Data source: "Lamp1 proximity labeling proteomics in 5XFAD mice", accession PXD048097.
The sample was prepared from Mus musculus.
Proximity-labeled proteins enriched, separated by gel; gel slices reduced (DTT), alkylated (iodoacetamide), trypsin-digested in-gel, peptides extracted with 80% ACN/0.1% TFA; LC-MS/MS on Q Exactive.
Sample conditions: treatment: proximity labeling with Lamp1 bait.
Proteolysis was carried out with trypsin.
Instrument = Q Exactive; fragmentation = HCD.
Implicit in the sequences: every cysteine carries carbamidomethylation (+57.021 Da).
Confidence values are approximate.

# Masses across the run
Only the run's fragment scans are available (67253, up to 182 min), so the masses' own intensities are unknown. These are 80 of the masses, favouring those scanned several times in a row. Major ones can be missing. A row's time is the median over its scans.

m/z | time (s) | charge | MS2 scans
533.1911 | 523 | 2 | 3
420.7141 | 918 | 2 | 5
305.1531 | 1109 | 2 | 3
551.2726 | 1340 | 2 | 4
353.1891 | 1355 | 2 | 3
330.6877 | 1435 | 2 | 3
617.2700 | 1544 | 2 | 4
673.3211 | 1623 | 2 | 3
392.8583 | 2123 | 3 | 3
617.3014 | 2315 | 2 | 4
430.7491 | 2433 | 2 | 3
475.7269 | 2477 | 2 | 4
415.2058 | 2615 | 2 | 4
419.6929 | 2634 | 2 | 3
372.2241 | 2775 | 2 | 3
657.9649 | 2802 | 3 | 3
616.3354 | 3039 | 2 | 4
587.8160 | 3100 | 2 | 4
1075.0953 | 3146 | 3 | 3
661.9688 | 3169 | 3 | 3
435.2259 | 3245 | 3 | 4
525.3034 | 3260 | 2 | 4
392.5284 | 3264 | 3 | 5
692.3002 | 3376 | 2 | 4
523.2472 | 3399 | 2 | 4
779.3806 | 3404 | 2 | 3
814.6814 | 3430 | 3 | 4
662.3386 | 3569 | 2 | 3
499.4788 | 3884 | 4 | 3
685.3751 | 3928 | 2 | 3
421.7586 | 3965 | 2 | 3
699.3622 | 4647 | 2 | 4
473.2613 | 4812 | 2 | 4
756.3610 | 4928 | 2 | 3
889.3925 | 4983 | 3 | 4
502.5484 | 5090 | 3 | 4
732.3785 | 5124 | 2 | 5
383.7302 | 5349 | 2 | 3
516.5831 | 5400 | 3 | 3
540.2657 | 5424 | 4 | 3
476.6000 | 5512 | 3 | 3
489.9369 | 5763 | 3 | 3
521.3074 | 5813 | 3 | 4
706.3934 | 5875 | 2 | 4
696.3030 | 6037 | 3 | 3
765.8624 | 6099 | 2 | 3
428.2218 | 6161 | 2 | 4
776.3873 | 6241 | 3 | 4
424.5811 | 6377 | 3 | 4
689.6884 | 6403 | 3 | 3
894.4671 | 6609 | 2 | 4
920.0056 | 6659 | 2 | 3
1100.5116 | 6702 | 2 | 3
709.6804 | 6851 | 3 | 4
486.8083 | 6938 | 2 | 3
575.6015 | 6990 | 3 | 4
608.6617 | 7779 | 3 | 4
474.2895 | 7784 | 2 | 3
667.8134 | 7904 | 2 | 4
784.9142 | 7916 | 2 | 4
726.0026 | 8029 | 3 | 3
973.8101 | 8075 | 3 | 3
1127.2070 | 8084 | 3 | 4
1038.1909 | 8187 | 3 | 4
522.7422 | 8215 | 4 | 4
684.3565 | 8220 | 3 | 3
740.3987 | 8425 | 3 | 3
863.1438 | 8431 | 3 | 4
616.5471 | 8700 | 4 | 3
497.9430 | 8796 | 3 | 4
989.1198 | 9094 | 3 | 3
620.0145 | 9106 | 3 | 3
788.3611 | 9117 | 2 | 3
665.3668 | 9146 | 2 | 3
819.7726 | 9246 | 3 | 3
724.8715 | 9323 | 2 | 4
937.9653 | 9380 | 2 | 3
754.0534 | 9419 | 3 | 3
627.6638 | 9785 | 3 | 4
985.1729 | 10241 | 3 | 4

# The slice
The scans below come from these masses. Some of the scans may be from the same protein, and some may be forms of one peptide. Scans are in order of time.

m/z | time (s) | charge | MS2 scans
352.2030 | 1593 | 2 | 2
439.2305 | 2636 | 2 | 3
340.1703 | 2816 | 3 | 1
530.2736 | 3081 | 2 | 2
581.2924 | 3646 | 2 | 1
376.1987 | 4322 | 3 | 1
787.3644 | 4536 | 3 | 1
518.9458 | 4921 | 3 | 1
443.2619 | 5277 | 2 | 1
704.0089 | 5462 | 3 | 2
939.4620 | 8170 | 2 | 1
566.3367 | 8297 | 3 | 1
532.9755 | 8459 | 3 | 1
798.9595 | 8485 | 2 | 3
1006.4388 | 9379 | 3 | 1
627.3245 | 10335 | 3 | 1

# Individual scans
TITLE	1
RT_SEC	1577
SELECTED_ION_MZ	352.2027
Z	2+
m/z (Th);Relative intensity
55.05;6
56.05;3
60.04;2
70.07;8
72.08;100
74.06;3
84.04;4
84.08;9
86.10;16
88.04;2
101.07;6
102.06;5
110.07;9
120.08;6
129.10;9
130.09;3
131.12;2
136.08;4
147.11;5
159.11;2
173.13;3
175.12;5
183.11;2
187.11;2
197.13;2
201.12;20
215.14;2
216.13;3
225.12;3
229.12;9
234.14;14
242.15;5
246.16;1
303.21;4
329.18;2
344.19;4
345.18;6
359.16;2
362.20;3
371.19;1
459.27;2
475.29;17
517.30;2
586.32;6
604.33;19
Candidate sequences:
1. VSAEAVK | highly likely
Source protein: Protein phosphatase 1A (Ppm1a, P49443)
Peak labels: 147.11 is y1, 517.30 is y5, 604.33 is y6, 187.11 is b2, 129.10 is y1-H2O, 130.09 is y1-NH3, 586.32 is y6-H2O, 159.11 is a2, 359.16 is int SAEA, 371.19 is int AEAV, 60.04 is immonium S, 72.08 is immonium V, 84.04 is immonium E-H2O, 84.08 is immonium K-NH3, 102.06 is immonium E

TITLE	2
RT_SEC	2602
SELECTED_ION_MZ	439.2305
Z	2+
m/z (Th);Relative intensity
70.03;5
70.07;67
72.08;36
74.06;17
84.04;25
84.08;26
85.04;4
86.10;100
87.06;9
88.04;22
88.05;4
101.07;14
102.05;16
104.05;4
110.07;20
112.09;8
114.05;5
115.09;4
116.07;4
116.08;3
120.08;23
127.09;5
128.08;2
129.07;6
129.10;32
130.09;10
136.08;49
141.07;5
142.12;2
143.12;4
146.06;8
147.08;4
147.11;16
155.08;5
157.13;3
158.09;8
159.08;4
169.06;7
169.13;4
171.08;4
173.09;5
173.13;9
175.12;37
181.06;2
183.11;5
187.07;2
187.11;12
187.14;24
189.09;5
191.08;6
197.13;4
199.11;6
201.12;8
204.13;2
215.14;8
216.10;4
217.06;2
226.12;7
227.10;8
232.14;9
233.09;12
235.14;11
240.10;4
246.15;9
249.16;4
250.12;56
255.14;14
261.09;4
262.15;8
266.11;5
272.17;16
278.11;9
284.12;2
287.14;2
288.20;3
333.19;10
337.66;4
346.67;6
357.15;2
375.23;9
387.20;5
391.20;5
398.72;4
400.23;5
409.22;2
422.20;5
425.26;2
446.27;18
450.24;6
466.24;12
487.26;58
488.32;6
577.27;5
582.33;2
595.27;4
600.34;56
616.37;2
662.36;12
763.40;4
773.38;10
Candidate sequences:
1. NYLSQPR | almost certain
Source protein: V-type proton ATPase subunit B, brain isoform (Atp6v1b2, P62814)
Peak labels: 175.12 is y1, 272.17 is y2, 400.23 is y3, 487.26 is y4, 600.34 is y5, 763.40 is y6, 278.11 is b2, 391.20 is b3, 158.09 is y1-NH3, 255.14 is y2-NH3, 582.33 is y5-H2O, 261.09 is b2-NH3, 87.06 is a1, 250.12 is a2, 173.13 is int LS-CO, 183.11 is int LS-H2O, 201.12 is int LS, 216.10 is int SQ, 226.12 is int QP, 70.07 is immonium P, 84.04 is immonium Q-NH3, 86.10 is immonium L/I, 101.07 is immonium Q, 112.09 is immonium R-NH3, 136.08 is immonium Y

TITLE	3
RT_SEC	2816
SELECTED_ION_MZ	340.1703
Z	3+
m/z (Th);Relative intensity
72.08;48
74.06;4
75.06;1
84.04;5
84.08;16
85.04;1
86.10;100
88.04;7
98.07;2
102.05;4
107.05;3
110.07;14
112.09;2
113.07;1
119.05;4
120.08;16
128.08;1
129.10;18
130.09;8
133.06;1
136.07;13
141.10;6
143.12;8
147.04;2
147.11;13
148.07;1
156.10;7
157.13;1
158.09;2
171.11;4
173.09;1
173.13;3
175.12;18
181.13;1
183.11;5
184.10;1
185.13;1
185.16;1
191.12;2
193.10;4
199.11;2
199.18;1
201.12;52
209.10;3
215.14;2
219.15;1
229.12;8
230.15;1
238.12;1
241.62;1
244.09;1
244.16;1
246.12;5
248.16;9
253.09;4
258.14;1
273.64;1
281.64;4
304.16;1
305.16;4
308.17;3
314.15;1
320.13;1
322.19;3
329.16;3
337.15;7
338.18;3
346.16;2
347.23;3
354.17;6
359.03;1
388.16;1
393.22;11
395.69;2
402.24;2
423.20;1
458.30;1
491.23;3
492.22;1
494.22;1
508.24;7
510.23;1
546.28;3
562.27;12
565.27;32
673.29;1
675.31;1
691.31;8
Candidate sequences:
1. DIVENICR | about even
Source protein: Lamina-associated polypeptide 2, isoforms alpha/zeta (Tmpo, Q61033), if the peptide is right
Peak labels: 175.12 is y1, 562.27 is y4, 281.64 is y4++, 691.31 is y5, 346.16 is y5++, 395.69 is y6++, 229.12 is b2, 158.09 is y1-NH3, 673.29 is y5-H2O, 337.15 is y5-H2O++, 88.04 is a1, 201.12 is a2, 244.09 is int EN, 388.16 is int NIC, 72.08 is immonium V, 84.04 is immonium E-H2O, 86.10 is immonium L/I, 102.05 is immonium E, 112.09 is immonium R-NH3

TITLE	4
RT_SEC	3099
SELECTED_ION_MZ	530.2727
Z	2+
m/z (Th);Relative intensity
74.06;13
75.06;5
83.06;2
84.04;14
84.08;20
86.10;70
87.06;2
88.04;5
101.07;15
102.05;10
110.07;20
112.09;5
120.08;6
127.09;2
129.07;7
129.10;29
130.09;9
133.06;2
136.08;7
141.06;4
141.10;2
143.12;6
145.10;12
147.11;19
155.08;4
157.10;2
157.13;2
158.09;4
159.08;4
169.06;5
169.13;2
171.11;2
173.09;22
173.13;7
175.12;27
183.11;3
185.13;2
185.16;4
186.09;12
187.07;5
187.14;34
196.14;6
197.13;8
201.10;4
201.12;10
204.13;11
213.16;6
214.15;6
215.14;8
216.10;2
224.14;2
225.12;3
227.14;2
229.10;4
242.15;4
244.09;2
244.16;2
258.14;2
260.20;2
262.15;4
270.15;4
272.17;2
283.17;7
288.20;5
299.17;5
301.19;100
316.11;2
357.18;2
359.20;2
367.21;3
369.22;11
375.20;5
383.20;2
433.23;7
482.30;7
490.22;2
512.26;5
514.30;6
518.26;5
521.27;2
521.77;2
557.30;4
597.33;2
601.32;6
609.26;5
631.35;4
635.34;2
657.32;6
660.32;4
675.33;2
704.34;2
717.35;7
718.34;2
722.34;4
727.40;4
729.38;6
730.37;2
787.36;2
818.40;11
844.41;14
Candidate sequences:
1. QLTGGLDAER | almost certain
Source protein: Eukaryotic translation initiation factor 4 gamma 3 (Eif4g3, Q80XI3)
Peak labels: 175.12 is y1, 375.20 is y3, 490.22 is y4, 660.32 is y6, 717.35 is y7, 818.40 is y8, 242.15 is b2, 158.09 is y1-NH3, 224.14 is b2-H2O, 225.12 is b2-NH3, 101.07 is a1, 214.15 is a2, 521.27 is precursor-H2O++, 521.77 is precursor-NH3++, 216.10 is int TGG, 316.11 is int DAE, 74.06 is immonium T, 84.04 is immonium E-H2O, 86.10 is immonium L/I, 88.04 is immonium D, 102.05 is immonium E, 112.09 is immonium R-NH3

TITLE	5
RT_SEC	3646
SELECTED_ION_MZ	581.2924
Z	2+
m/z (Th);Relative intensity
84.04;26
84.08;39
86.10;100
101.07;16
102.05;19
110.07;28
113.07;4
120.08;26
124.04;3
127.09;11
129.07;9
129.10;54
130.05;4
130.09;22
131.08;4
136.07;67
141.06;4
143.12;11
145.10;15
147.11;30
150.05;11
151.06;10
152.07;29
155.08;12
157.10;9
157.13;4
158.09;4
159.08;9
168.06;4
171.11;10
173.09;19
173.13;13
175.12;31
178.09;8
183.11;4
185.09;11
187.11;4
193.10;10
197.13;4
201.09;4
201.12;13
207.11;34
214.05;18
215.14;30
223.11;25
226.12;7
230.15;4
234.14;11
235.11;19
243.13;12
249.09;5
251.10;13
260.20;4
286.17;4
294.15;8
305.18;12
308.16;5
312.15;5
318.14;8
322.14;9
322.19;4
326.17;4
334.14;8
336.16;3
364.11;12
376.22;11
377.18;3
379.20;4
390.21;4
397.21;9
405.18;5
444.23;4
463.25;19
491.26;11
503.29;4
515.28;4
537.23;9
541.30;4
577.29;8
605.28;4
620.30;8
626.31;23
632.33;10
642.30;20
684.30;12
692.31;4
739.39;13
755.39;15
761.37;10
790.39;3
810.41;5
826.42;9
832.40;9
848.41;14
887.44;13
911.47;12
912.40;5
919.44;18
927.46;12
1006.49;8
Candidate sequences:
1. ELSAEELSQR | almost certain
Source protein: Eukaryotic translation initiation factor 4 gamma 3 (Eif4g3, Q80XI3)
Peak labels: 175.12 is y1, 390.21 is y3, 503.29 is y4, 632.33 is y5, 761.37 is y6, 832.40 is y7, 919.44 is y8, 243.13 is b2, 158.09 is y1-NH3, 308.16 is y5-NH3++, 312.15 is b3-H2O, 102.05 is a1, 215.14 is a2, 84.04 is immonium E-H2O, 86.10 is immonium L/I, 101.07 is immonium Q

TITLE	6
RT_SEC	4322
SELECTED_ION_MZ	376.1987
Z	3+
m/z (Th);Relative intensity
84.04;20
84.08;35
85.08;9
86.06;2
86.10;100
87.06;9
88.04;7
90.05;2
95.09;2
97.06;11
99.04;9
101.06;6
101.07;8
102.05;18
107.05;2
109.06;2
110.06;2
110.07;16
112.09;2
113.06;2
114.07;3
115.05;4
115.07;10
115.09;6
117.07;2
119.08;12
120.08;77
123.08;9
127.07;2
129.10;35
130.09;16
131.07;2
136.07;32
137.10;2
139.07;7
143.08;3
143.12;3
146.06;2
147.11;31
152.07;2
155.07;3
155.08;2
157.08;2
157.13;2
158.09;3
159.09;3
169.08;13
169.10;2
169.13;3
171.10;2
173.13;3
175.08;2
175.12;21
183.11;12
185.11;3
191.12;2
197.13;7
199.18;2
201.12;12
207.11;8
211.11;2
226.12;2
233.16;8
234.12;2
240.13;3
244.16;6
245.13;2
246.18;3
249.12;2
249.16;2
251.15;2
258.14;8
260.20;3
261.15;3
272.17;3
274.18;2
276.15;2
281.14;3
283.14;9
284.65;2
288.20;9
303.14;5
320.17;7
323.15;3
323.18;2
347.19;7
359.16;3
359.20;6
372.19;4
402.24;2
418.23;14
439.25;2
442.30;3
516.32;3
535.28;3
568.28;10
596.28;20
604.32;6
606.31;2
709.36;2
Candidate sequences:
1. YRFEIAAEK | highly likely
Source protein: Phytanoyl-CoA hydroxylase-interacting protein-like (Phyhipl, Q8BGT8)
Peak labels: 147.11 is y1, 276.15 is y2, 347.19 is y3, 418.23 is y4, 320.17 is b2, 234.12 is b3++, 596.28 is b4, 709.36 is b5, 129.10 is y1-H2O, 130.09 is y1-NH3, 258.14 is y2-H2O, 303.14 is b2-NH3, 439.25 is a3, 568.28 is a4, 115.09 is int AA-CO, 143.08 is int AA, 84.04 is immonium E-H2O, 84.08 is immonium K-NH3, 86.10 is immonium L/I, 102.05 is immonium E, 112.09 is immonium R-NH3, 120.08 is immonium F, 136.07 is immonium Y

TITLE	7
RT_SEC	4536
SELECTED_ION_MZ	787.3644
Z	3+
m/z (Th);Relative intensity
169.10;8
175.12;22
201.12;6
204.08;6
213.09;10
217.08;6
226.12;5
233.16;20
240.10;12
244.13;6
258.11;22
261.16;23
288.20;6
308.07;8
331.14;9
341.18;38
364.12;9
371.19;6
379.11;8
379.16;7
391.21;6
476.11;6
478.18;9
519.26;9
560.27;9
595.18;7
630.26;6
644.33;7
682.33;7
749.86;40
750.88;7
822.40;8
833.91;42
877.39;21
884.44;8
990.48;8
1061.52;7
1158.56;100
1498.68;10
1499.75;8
Candidate sequences:
1. SEM[Oxidation]CAVPAPDKPALSEEEVER | almost certain
Source protein: Eukaryotic translation initiation factor 4 gamma 3 (Eif4g3, Q80XI3)
Peak labels: 175.12 is y1, 877.39 is y7, 990.48 is y8, 1061.52 is y9, 1158.56 is y10, 749.86 is y13++, 833.91 is y15++, 217.08 is b2, 364.12 is b3, 595.18 is b5, 169.10 is int PA, 201.12 is int LS, 213.09 is int PD, 244.13 is int DK, 308.07 is int M[Oxidation]C, 341.18 is int PDK, 379.11 is int M[Oxidation]CA, 478.18 is int M[Oxidation]CAV

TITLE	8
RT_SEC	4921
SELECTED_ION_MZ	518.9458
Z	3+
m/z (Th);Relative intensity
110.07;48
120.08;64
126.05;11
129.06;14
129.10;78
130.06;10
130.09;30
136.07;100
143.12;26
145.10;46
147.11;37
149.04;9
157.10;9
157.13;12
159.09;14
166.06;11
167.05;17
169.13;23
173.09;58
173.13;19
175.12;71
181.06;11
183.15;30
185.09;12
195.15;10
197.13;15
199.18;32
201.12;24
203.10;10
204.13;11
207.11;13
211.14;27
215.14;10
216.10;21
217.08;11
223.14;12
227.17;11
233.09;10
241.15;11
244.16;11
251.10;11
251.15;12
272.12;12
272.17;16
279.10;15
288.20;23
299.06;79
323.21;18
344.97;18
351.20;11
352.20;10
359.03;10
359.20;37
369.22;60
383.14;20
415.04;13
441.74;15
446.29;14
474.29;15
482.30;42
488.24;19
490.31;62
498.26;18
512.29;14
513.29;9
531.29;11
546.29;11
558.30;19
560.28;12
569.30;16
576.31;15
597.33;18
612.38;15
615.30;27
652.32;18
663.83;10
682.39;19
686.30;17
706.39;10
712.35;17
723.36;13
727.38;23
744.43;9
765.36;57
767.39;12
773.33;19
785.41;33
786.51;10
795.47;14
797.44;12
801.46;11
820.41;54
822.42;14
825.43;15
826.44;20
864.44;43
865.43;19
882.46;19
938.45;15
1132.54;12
Candidate sequences:
1. QPPGPVPPPSLPSER | highly likely
Source protein: ARF GTPase-activating protein GIT1 (Git1, Q68FF6)
Peak labels: 175.12 is y1, 488.24 is y4, 785.41 is y7, 882.46 is y8, 441.74 is y8++, 576.31 is b6, 865.43 is y8-NH3, 558.30 is b6-H2O

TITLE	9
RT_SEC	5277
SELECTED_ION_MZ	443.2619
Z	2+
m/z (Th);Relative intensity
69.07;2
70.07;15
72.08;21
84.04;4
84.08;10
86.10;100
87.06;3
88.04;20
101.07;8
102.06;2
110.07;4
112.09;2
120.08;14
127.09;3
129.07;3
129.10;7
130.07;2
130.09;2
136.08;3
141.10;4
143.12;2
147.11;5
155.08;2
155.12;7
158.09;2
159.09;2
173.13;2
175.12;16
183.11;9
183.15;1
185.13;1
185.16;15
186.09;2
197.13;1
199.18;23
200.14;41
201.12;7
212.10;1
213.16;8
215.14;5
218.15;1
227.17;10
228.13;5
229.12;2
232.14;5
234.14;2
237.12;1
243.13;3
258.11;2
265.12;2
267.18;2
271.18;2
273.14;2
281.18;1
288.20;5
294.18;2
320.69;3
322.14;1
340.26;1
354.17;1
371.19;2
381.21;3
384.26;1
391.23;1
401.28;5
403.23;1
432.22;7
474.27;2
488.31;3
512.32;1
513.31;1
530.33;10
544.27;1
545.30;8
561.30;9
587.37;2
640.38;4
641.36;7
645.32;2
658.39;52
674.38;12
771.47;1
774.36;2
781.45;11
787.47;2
Candidate sequences:
1. NIQELLR | almost certain
Source protein: ARF GTPase-activating protein GIT1 (Git1, Q68FF6) (or a close relative)
Peak labels: 175.12 is y1, 288.20 is y2, 401.28 is y3, 530.33 is y4, 658.39 is y5, 771.47 is y6, 228.13 is b2, 158.09 is y1-NH3, 271.18 is y2-NH3, 384.26 is y3-NH3, 512.32 is y4-H2O, 640.38 is y5-H2O, 641.36 is y5-NH3, 320.69 is y5-H2O++, 87.06 is a1, 200.14 is a2, 199.18 is int LL-CO, 215.14 is int EL-CO, 227.17 is int LL, 243.13 is int EL, 258.11 is int QE, 371.19 is int IQE, 84.04 is immonium E-H2O, 86.10 is immonium L/I, 101.07 is immonium Q, 102.06 is immonium E, 112.09 is immonium R-NH3

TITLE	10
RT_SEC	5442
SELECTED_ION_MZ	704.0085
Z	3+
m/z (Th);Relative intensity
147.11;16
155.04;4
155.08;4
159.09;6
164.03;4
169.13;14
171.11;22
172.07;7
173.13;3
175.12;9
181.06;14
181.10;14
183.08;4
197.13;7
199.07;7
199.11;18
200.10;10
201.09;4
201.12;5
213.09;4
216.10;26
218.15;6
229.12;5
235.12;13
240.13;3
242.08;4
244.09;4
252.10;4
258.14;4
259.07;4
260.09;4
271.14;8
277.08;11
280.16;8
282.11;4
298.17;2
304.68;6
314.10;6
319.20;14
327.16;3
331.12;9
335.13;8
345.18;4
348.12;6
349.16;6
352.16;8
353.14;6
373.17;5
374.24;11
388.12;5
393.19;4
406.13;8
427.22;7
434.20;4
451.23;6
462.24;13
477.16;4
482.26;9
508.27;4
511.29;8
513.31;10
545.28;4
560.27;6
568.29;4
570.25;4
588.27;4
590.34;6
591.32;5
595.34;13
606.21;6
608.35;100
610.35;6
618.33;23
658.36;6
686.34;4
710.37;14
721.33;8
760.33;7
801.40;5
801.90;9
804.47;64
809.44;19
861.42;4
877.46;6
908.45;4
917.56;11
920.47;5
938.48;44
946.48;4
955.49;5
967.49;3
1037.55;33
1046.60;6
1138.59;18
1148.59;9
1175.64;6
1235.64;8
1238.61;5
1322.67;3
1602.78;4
Candidate sequences:
1. SQDSGIAEM[Oxidation]EELPVPHNIK | almost certain
Source protein: Phytanoyl-CoA hydroxylase-interacting protein-like (Phyhipl, Q8BGT8)
Peak labels: 147.11 is y1, 374.24 is y3, 511.29 is y4, 608.35 is y5, 304.68 is y5++, 804.47 is y7, 1046.60 is y9, 1175.64 is y10, 1322.67 is y11, 216.10 is b2, 331.12 is b3, 591.32 is y5-NH3, 199.07 is b2-NH3, 314.10 is b3-NH3, 570.25 is b6-H2O, 240.13 is int SGI-H2O, 242.08 is int DSG-H2O, 258.14 is int SGI, 260.09 is int DSG, 348.12 is int AEM[Oxidation], 349.16 is int PHN, 373.17 is int DSGI, 388.12 is int EM[Oxidation]E-H2O, 406.13 is int EM[Oxidation]E, 462.24 is int PHNI, 477.16 is int AEM[Oxidation]E, 545.28 is int PVPHN, 658.36 is int PVPHNI
Likely co-fragmented peptide: GNPTVEVDLYTAK, 2+, precursor 703.86. Ions: 172.07 is b2, 218.15 is y2, 319.20 is y3, 482.26 is y4, 595.34 is y5, 710.37 is y6, 809.44 is y7, 938.48 is y8, 1037.55 is y9, 1138.59 is y10, 1235.64 is y11

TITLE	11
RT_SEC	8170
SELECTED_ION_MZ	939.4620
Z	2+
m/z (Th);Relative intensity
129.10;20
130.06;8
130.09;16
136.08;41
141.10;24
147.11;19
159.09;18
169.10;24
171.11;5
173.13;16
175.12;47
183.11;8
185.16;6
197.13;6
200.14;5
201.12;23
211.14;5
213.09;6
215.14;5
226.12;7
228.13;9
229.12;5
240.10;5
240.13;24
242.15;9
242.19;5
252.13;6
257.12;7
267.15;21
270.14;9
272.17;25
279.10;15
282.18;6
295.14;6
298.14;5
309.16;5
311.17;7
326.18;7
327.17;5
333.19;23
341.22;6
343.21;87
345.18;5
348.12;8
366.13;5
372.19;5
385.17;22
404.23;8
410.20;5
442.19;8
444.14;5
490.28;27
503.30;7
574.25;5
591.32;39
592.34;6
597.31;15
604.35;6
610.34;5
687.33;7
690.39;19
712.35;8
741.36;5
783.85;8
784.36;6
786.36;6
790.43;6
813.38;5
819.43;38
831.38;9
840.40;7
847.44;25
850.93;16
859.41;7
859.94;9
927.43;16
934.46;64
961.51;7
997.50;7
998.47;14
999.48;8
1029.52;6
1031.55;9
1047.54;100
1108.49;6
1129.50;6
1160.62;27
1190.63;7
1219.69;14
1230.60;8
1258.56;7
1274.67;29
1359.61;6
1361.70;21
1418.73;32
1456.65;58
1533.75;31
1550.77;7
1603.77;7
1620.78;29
Candidate sequences:
1. GSISDGSNILDEVTFPAR | almost certain
Source protein: Membrane protein MLC1 (Mlc1, Q8VHK5)
Peak labels: 175.12 is y1, 343.21 is y3, 490.28 is y4, 591.32 is y5, 690.39 is y6, 819.43 is y7, 934.46 is y8, 1047.54 is y9, 1160.62 is y10, 1274.67 is y11, 1361.70 is y12, 1418.73 is y13, 1533.75 is y14, 1620.78 is y15, 345.18 is b4, 831.38 is b9, 326.18 is y3-NH3, 1029.52 is y9-H2O, 1603.77 is y15-NH3, 240.13 is b3-H2O, 327.17 is b4-H2O, 442.19 is b5-H2O, 813.38 is b9-H2O, 927.43 is b10-NH3, 141.10 is int PA-CO, 169.10 is int PA, 173.13 is int SI-CO, 183.11 is int SI-H2O, 200.14 is int NI-CO, 201.12 is int SI, 228.13 is int NI, 229.12 is int LD, 341.22 is int NIL

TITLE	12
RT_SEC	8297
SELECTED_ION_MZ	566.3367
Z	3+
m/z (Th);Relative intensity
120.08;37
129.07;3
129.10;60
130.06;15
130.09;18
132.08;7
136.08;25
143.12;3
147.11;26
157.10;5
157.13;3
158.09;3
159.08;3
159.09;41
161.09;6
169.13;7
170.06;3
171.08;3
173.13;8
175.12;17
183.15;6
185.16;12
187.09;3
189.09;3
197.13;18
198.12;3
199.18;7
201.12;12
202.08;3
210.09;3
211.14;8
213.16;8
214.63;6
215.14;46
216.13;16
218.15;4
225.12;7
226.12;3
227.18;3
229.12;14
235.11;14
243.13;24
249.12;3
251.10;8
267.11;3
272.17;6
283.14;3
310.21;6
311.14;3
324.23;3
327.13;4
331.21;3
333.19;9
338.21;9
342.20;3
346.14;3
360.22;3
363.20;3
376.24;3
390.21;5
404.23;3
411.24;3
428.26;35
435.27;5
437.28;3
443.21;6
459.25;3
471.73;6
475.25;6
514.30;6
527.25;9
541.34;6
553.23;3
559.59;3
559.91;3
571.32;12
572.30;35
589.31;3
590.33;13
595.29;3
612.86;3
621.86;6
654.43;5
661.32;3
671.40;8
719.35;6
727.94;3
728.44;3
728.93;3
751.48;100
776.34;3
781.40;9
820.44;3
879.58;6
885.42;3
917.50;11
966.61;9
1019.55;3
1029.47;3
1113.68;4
Candidate sequences:
1. ELIVEFSKPLLPVGR | almost certain
Source protein: Eukaryotic translation initiation factor 4 gamma 3 (Eif4g3, Q80XI3)
Peak labels: 175.12 is y1, 331.21 is y3, 428.26 is y4, 214.63 is y4++, 541.34 is y5, 654.43 is y6, 751.48 is y7, 376.24 is y7++, 879.58 is y8, 966.61 is y9, 1113.68 is y10, 621.86 is y11++, 671.40 is y12++, 727.94 is y13++, 243.13 is b2, 158.09 is y1-NH3, 411.24 is y4-NH3, 612.86 is y11-H2O++, 225.12 is b2-H2O, 338.21 is b3-H2O, 437.28 is b4-H2O, 215.14 is a2, 310.21 is int LPV, 324.23 is int PLL, 342.20 is int IVE, 363.20 is int FSK, 120.08 is immonium F, 728.44 is y13++ isotope

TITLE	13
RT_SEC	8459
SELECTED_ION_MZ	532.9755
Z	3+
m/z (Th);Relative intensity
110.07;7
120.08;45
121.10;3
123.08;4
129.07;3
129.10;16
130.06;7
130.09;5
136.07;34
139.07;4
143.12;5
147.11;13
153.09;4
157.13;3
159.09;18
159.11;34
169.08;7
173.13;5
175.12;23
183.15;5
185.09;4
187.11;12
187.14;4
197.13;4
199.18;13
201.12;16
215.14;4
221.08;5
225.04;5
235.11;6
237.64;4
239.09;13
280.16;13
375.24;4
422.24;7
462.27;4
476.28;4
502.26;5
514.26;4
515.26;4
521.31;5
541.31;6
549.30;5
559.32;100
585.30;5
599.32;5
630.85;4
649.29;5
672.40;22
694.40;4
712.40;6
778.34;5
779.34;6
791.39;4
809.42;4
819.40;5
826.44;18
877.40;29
Candidate sequences:
1. QIYPPINVLPSLSR | almost certain
Source protein: V-type proton ATPase subunit B, brain isoform (Atp6v1b2, P62814)
Peak labels: 175.12 is y1, 375.24 is y3, 462.27 is y4, 559.32 is y5, 280.16 is y5++, 672.40 is y6, 502.26 is b4, 599.32 is b5, 712.40 is b6, 826.44 is b7, 541.31 is y5-H2O, 694.40 is b6-H2O, 809.42 is b7-NH3, 173.13 is int SL-CO, 185.09 is int PS, 201.12 is int SL, 422.24 is int PPIN, 521.31 is int PPINV, 136.07 is immonium Y

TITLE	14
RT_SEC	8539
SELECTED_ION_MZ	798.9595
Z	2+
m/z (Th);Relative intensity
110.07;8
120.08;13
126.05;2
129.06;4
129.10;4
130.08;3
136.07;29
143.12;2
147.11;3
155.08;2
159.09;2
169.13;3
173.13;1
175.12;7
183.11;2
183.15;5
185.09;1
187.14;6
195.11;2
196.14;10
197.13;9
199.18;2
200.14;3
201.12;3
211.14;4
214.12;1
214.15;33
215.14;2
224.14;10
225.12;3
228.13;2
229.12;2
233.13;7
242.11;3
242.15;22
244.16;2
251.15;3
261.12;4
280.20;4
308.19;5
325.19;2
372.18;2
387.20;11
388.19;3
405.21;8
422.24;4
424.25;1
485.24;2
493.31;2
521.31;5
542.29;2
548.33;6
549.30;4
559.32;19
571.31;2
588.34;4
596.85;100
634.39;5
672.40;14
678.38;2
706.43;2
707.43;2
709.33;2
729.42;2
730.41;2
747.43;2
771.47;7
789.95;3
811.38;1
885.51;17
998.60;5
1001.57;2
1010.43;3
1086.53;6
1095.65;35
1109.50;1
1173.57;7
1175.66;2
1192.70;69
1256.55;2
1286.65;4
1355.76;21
Same neutral mass as scan 13, in a different charge state. The peaks in common include that scan's y1, y5 and y6.
Candidate sequences:
1. QIYPPINVLPSLSR | almost certain
Source protein: V-type proton ATPase subunit B, brain isoform (Atp6v1b2, P62814)
Peak labels: 175.12 is y1, 559.32 is y5, 672.40 is y6, 771.47 is y7, 885.51 is y8, 998.60 is y9, 1095.65 is y10, 548.33 is y10++, 1192.70 is y11, 596.85 is y11++, 1355.76 is y12, 678.38 is y12++, 242.15 is b2, 405.21 is b3, 542.29 is y5-NH3, 1175.66 is y11-NH3, 588.34 is y11-NH3++, 224.14 is b2-H2O, 225.12 is b2-NH3, 387.20 is b3-H2O, 388.19 is b3-NH3, 485.24 is b4-NH3, 214.15 is a2, 789.95 is precursor-H2O++, 173.13 is int SL-CO, 183.11 is int SL-H2O, 183.15 is int PI-CO, 185.09 is int PS, 195.11 is int PP, 200.14 is int IN-CO, 201.12 is int SL, 211.14 is int PI, 214.12 is int NV, 228.13 is int IN, 233.13 is int YP-CO, 261.12 is int YP, 308.19 is int PPI, 325.19 is int PIN, 422.24 is int PPIN, 424.25 is int PINV, 521.31 is int PPINV, 634.39 is int PPINVL, 136.07 is immonium Y
Likely co-fragmented peptide: TIQFVDWCPTGFK, 2+, precursor 799.89. Ions: 147.11 is y1, 215.14 is b2, 549.30 is y5, 709.33 is y6, 1010.43 is y8, 1109.50 is y9

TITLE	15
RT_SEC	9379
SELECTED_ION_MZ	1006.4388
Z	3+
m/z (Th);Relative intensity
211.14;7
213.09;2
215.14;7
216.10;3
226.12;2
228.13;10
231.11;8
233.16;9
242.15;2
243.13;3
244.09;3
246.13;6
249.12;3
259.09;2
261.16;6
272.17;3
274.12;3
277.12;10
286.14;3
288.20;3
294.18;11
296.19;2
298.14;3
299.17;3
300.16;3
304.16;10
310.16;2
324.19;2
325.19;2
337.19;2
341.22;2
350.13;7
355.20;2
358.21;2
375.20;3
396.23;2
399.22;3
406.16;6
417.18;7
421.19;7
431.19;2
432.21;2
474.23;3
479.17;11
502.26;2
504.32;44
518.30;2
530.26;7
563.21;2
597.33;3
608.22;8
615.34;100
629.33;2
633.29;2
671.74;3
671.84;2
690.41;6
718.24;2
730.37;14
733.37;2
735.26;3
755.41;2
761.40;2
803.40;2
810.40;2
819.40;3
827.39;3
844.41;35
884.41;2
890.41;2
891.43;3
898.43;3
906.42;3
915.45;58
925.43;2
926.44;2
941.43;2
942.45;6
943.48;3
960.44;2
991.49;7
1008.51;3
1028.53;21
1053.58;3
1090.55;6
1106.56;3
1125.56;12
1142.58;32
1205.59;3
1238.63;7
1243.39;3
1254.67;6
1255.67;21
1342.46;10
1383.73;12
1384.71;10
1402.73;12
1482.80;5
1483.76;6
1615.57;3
Candidate sequences:
1. SDFEEN[Deamidated]GSM[Oxidation]DNVCLFLNLANDPTIER | more likely than not
2. SDFEENGSM[Oxidation]DN[Deamidated]VCLFLNLANDPTIER | less likely
Same sequence; the site is what is uncertain.
Source protein: V-type proton ATPase subunit B, brain isoform (Atp6v1b2, P62814)
Peak labels for the first candidate: 304.16 is y2, 518.30 is y4, 615.34 is y5, 730.37 is y6, 844.41 is y7, 915.45 is y8, 1028.53 is y9, 1142.58 is y10, 1255.67 is y11, 1402.73 is y12, 350.13 is b3, 479.17 is b4, 608.22 is b5, 1243.39 is b11, 1342.46 is b12, 1615.57 is b14, 597.33 is y5-H2O, 299.17 is y5-H2O++, 827.39 is y7-NH3, 898.43 is y8-NH3, 1125.56 is y10-NH3, 1238.63 is y11-NH3, 1384.71 is y12-H2O, 213.09 is int DP, 215.14 is int TI, 228.13 is int LN, 233.16 is int LF-CO, 243.13 is int IE, 246.13 is int CL-CO, 249.12 is int FE-CO, 259.09 is int EE, 261.16 is int LF, 274.12 is int CL, 277.12 is int FE, 341.22 is int LNL, 375.20 is int FLN, 406.16 is int FEE, 421.19 is int CLF

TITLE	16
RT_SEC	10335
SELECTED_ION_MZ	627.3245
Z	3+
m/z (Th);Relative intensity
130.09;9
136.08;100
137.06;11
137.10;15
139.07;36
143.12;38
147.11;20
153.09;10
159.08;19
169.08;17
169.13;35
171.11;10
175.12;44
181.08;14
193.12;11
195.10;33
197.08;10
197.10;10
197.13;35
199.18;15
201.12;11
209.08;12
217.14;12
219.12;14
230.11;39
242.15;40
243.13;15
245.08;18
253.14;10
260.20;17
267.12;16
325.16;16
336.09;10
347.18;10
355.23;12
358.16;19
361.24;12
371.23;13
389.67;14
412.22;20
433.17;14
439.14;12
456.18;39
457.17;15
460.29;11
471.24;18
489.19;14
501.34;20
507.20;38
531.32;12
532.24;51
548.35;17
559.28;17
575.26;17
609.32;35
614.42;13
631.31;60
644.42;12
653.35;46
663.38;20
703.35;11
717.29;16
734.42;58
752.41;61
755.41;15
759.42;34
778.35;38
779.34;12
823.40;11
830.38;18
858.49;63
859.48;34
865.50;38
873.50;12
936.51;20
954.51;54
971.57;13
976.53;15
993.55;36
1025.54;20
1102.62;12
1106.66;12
Candidate sequences:
1. M[Oxidation]VVDAVM[Oxidation]MLDELLQLK | almost certain
Source protein: T-complex protein 1 subunit eta (Cct7, P80313)
Peak labels: 147.11 is y1, 260.20 is y2, 501.34 is y4, 614.42 is y5, 858.49 is y7, 971.57 is y8, 1102.62 is y9, 532.24 is b5, 631.31 is b6, 778.35 is b7, 130.09 is y1-NH3, 371.23 is y3-NH3, 219.12 is a2
Likely co-fragmented peptide: TGAFSIPVIQIVYETLK, 3+, precursor 627.02. Ions: 159.08 is b2, 230.11 is b3, 361.24 is y3, 653.35 is y5, 752.41 is y6, 865.50 is y7, 993.55 is y8

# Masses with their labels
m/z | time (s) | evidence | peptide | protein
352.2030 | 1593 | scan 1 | VSAEAVK | Ppm1a
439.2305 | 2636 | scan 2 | NYLSQPR | Atp6v1b2
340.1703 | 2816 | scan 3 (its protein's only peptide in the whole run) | DIVENICR (only a guess) | Tmpo, if the peptide is right (rests on one peptide)
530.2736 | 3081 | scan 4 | QLTGGLDAER | Eif4g3
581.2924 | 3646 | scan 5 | ELSAEELSQR | Eif4g3
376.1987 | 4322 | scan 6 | YRFEIAAEK | Phyhipl
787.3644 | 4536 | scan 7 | SEM[Oxidation]CAVPAPDKPALSEEEVER | Eif4g3
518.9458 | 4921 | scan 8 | QPPGPVPPPSLPSER | Git1
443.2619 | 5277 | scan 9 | NIQELLR | Git1 (or a close relative)
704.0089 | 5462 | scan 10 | SQDSGIAEM[Oxidation]EELPVPHNIK | Phyhipl
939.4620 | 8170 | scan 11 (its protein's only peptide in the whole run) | GSISDGSNILDEVTFPAR | Mlc1 (rests on one peptide)
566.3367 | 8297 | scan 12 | ELIVEFSKPLLPVGR | Eif4g3
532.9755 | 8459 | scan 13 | QIYPPINVLPSLSR | Atp6v1b2
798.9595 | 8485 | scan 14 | QIYPPINVLPSLSR | Atp6v1b2
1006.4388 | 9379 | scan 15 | SDFEEN[Deamidated]GSM[Oxidation]DNVCLFLNLANDPTIER (site uncertain) | Atp6v1b2
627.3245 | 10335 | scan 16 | M[Oxidation]VVDAVM[Oxidation]MLDELLQLK | Cct7

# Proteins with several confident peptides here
- Scans 2, 13, 14 and 15: 3 peptides of V-type proton ATPase subunit B, brain isoform (Atp6v1b2, P62814). These scans cover residues 38-44, 246-271 and 387-400 of its 511 residues.
- Scans 4, 5, 7 and 12: 4 peptides of Eukaryotic translation initiation factor 4 gamma 3 (Eif4g3, Q80XI3). These scans cover residues 1173-1182, 1198-1218, 1331-1345 and 1414-1423 of its 1579 residues.
- Scans 6 and 10: 2 peptides of Phytanoyl-CoA hydroxylase-interacting protein-like (Phyhipl, Q8BGT8). These scans cover residues 38-56 and 249-257 of its 375 residues.
- Scans 8 and 9: 2 peptides of ARF GTPase-activating protein GIT1 (Git1, Q68FF6). These scans cover residues 482-496 and 664-670 of its 770 residues. 1 of the peptides could also come from a close relative.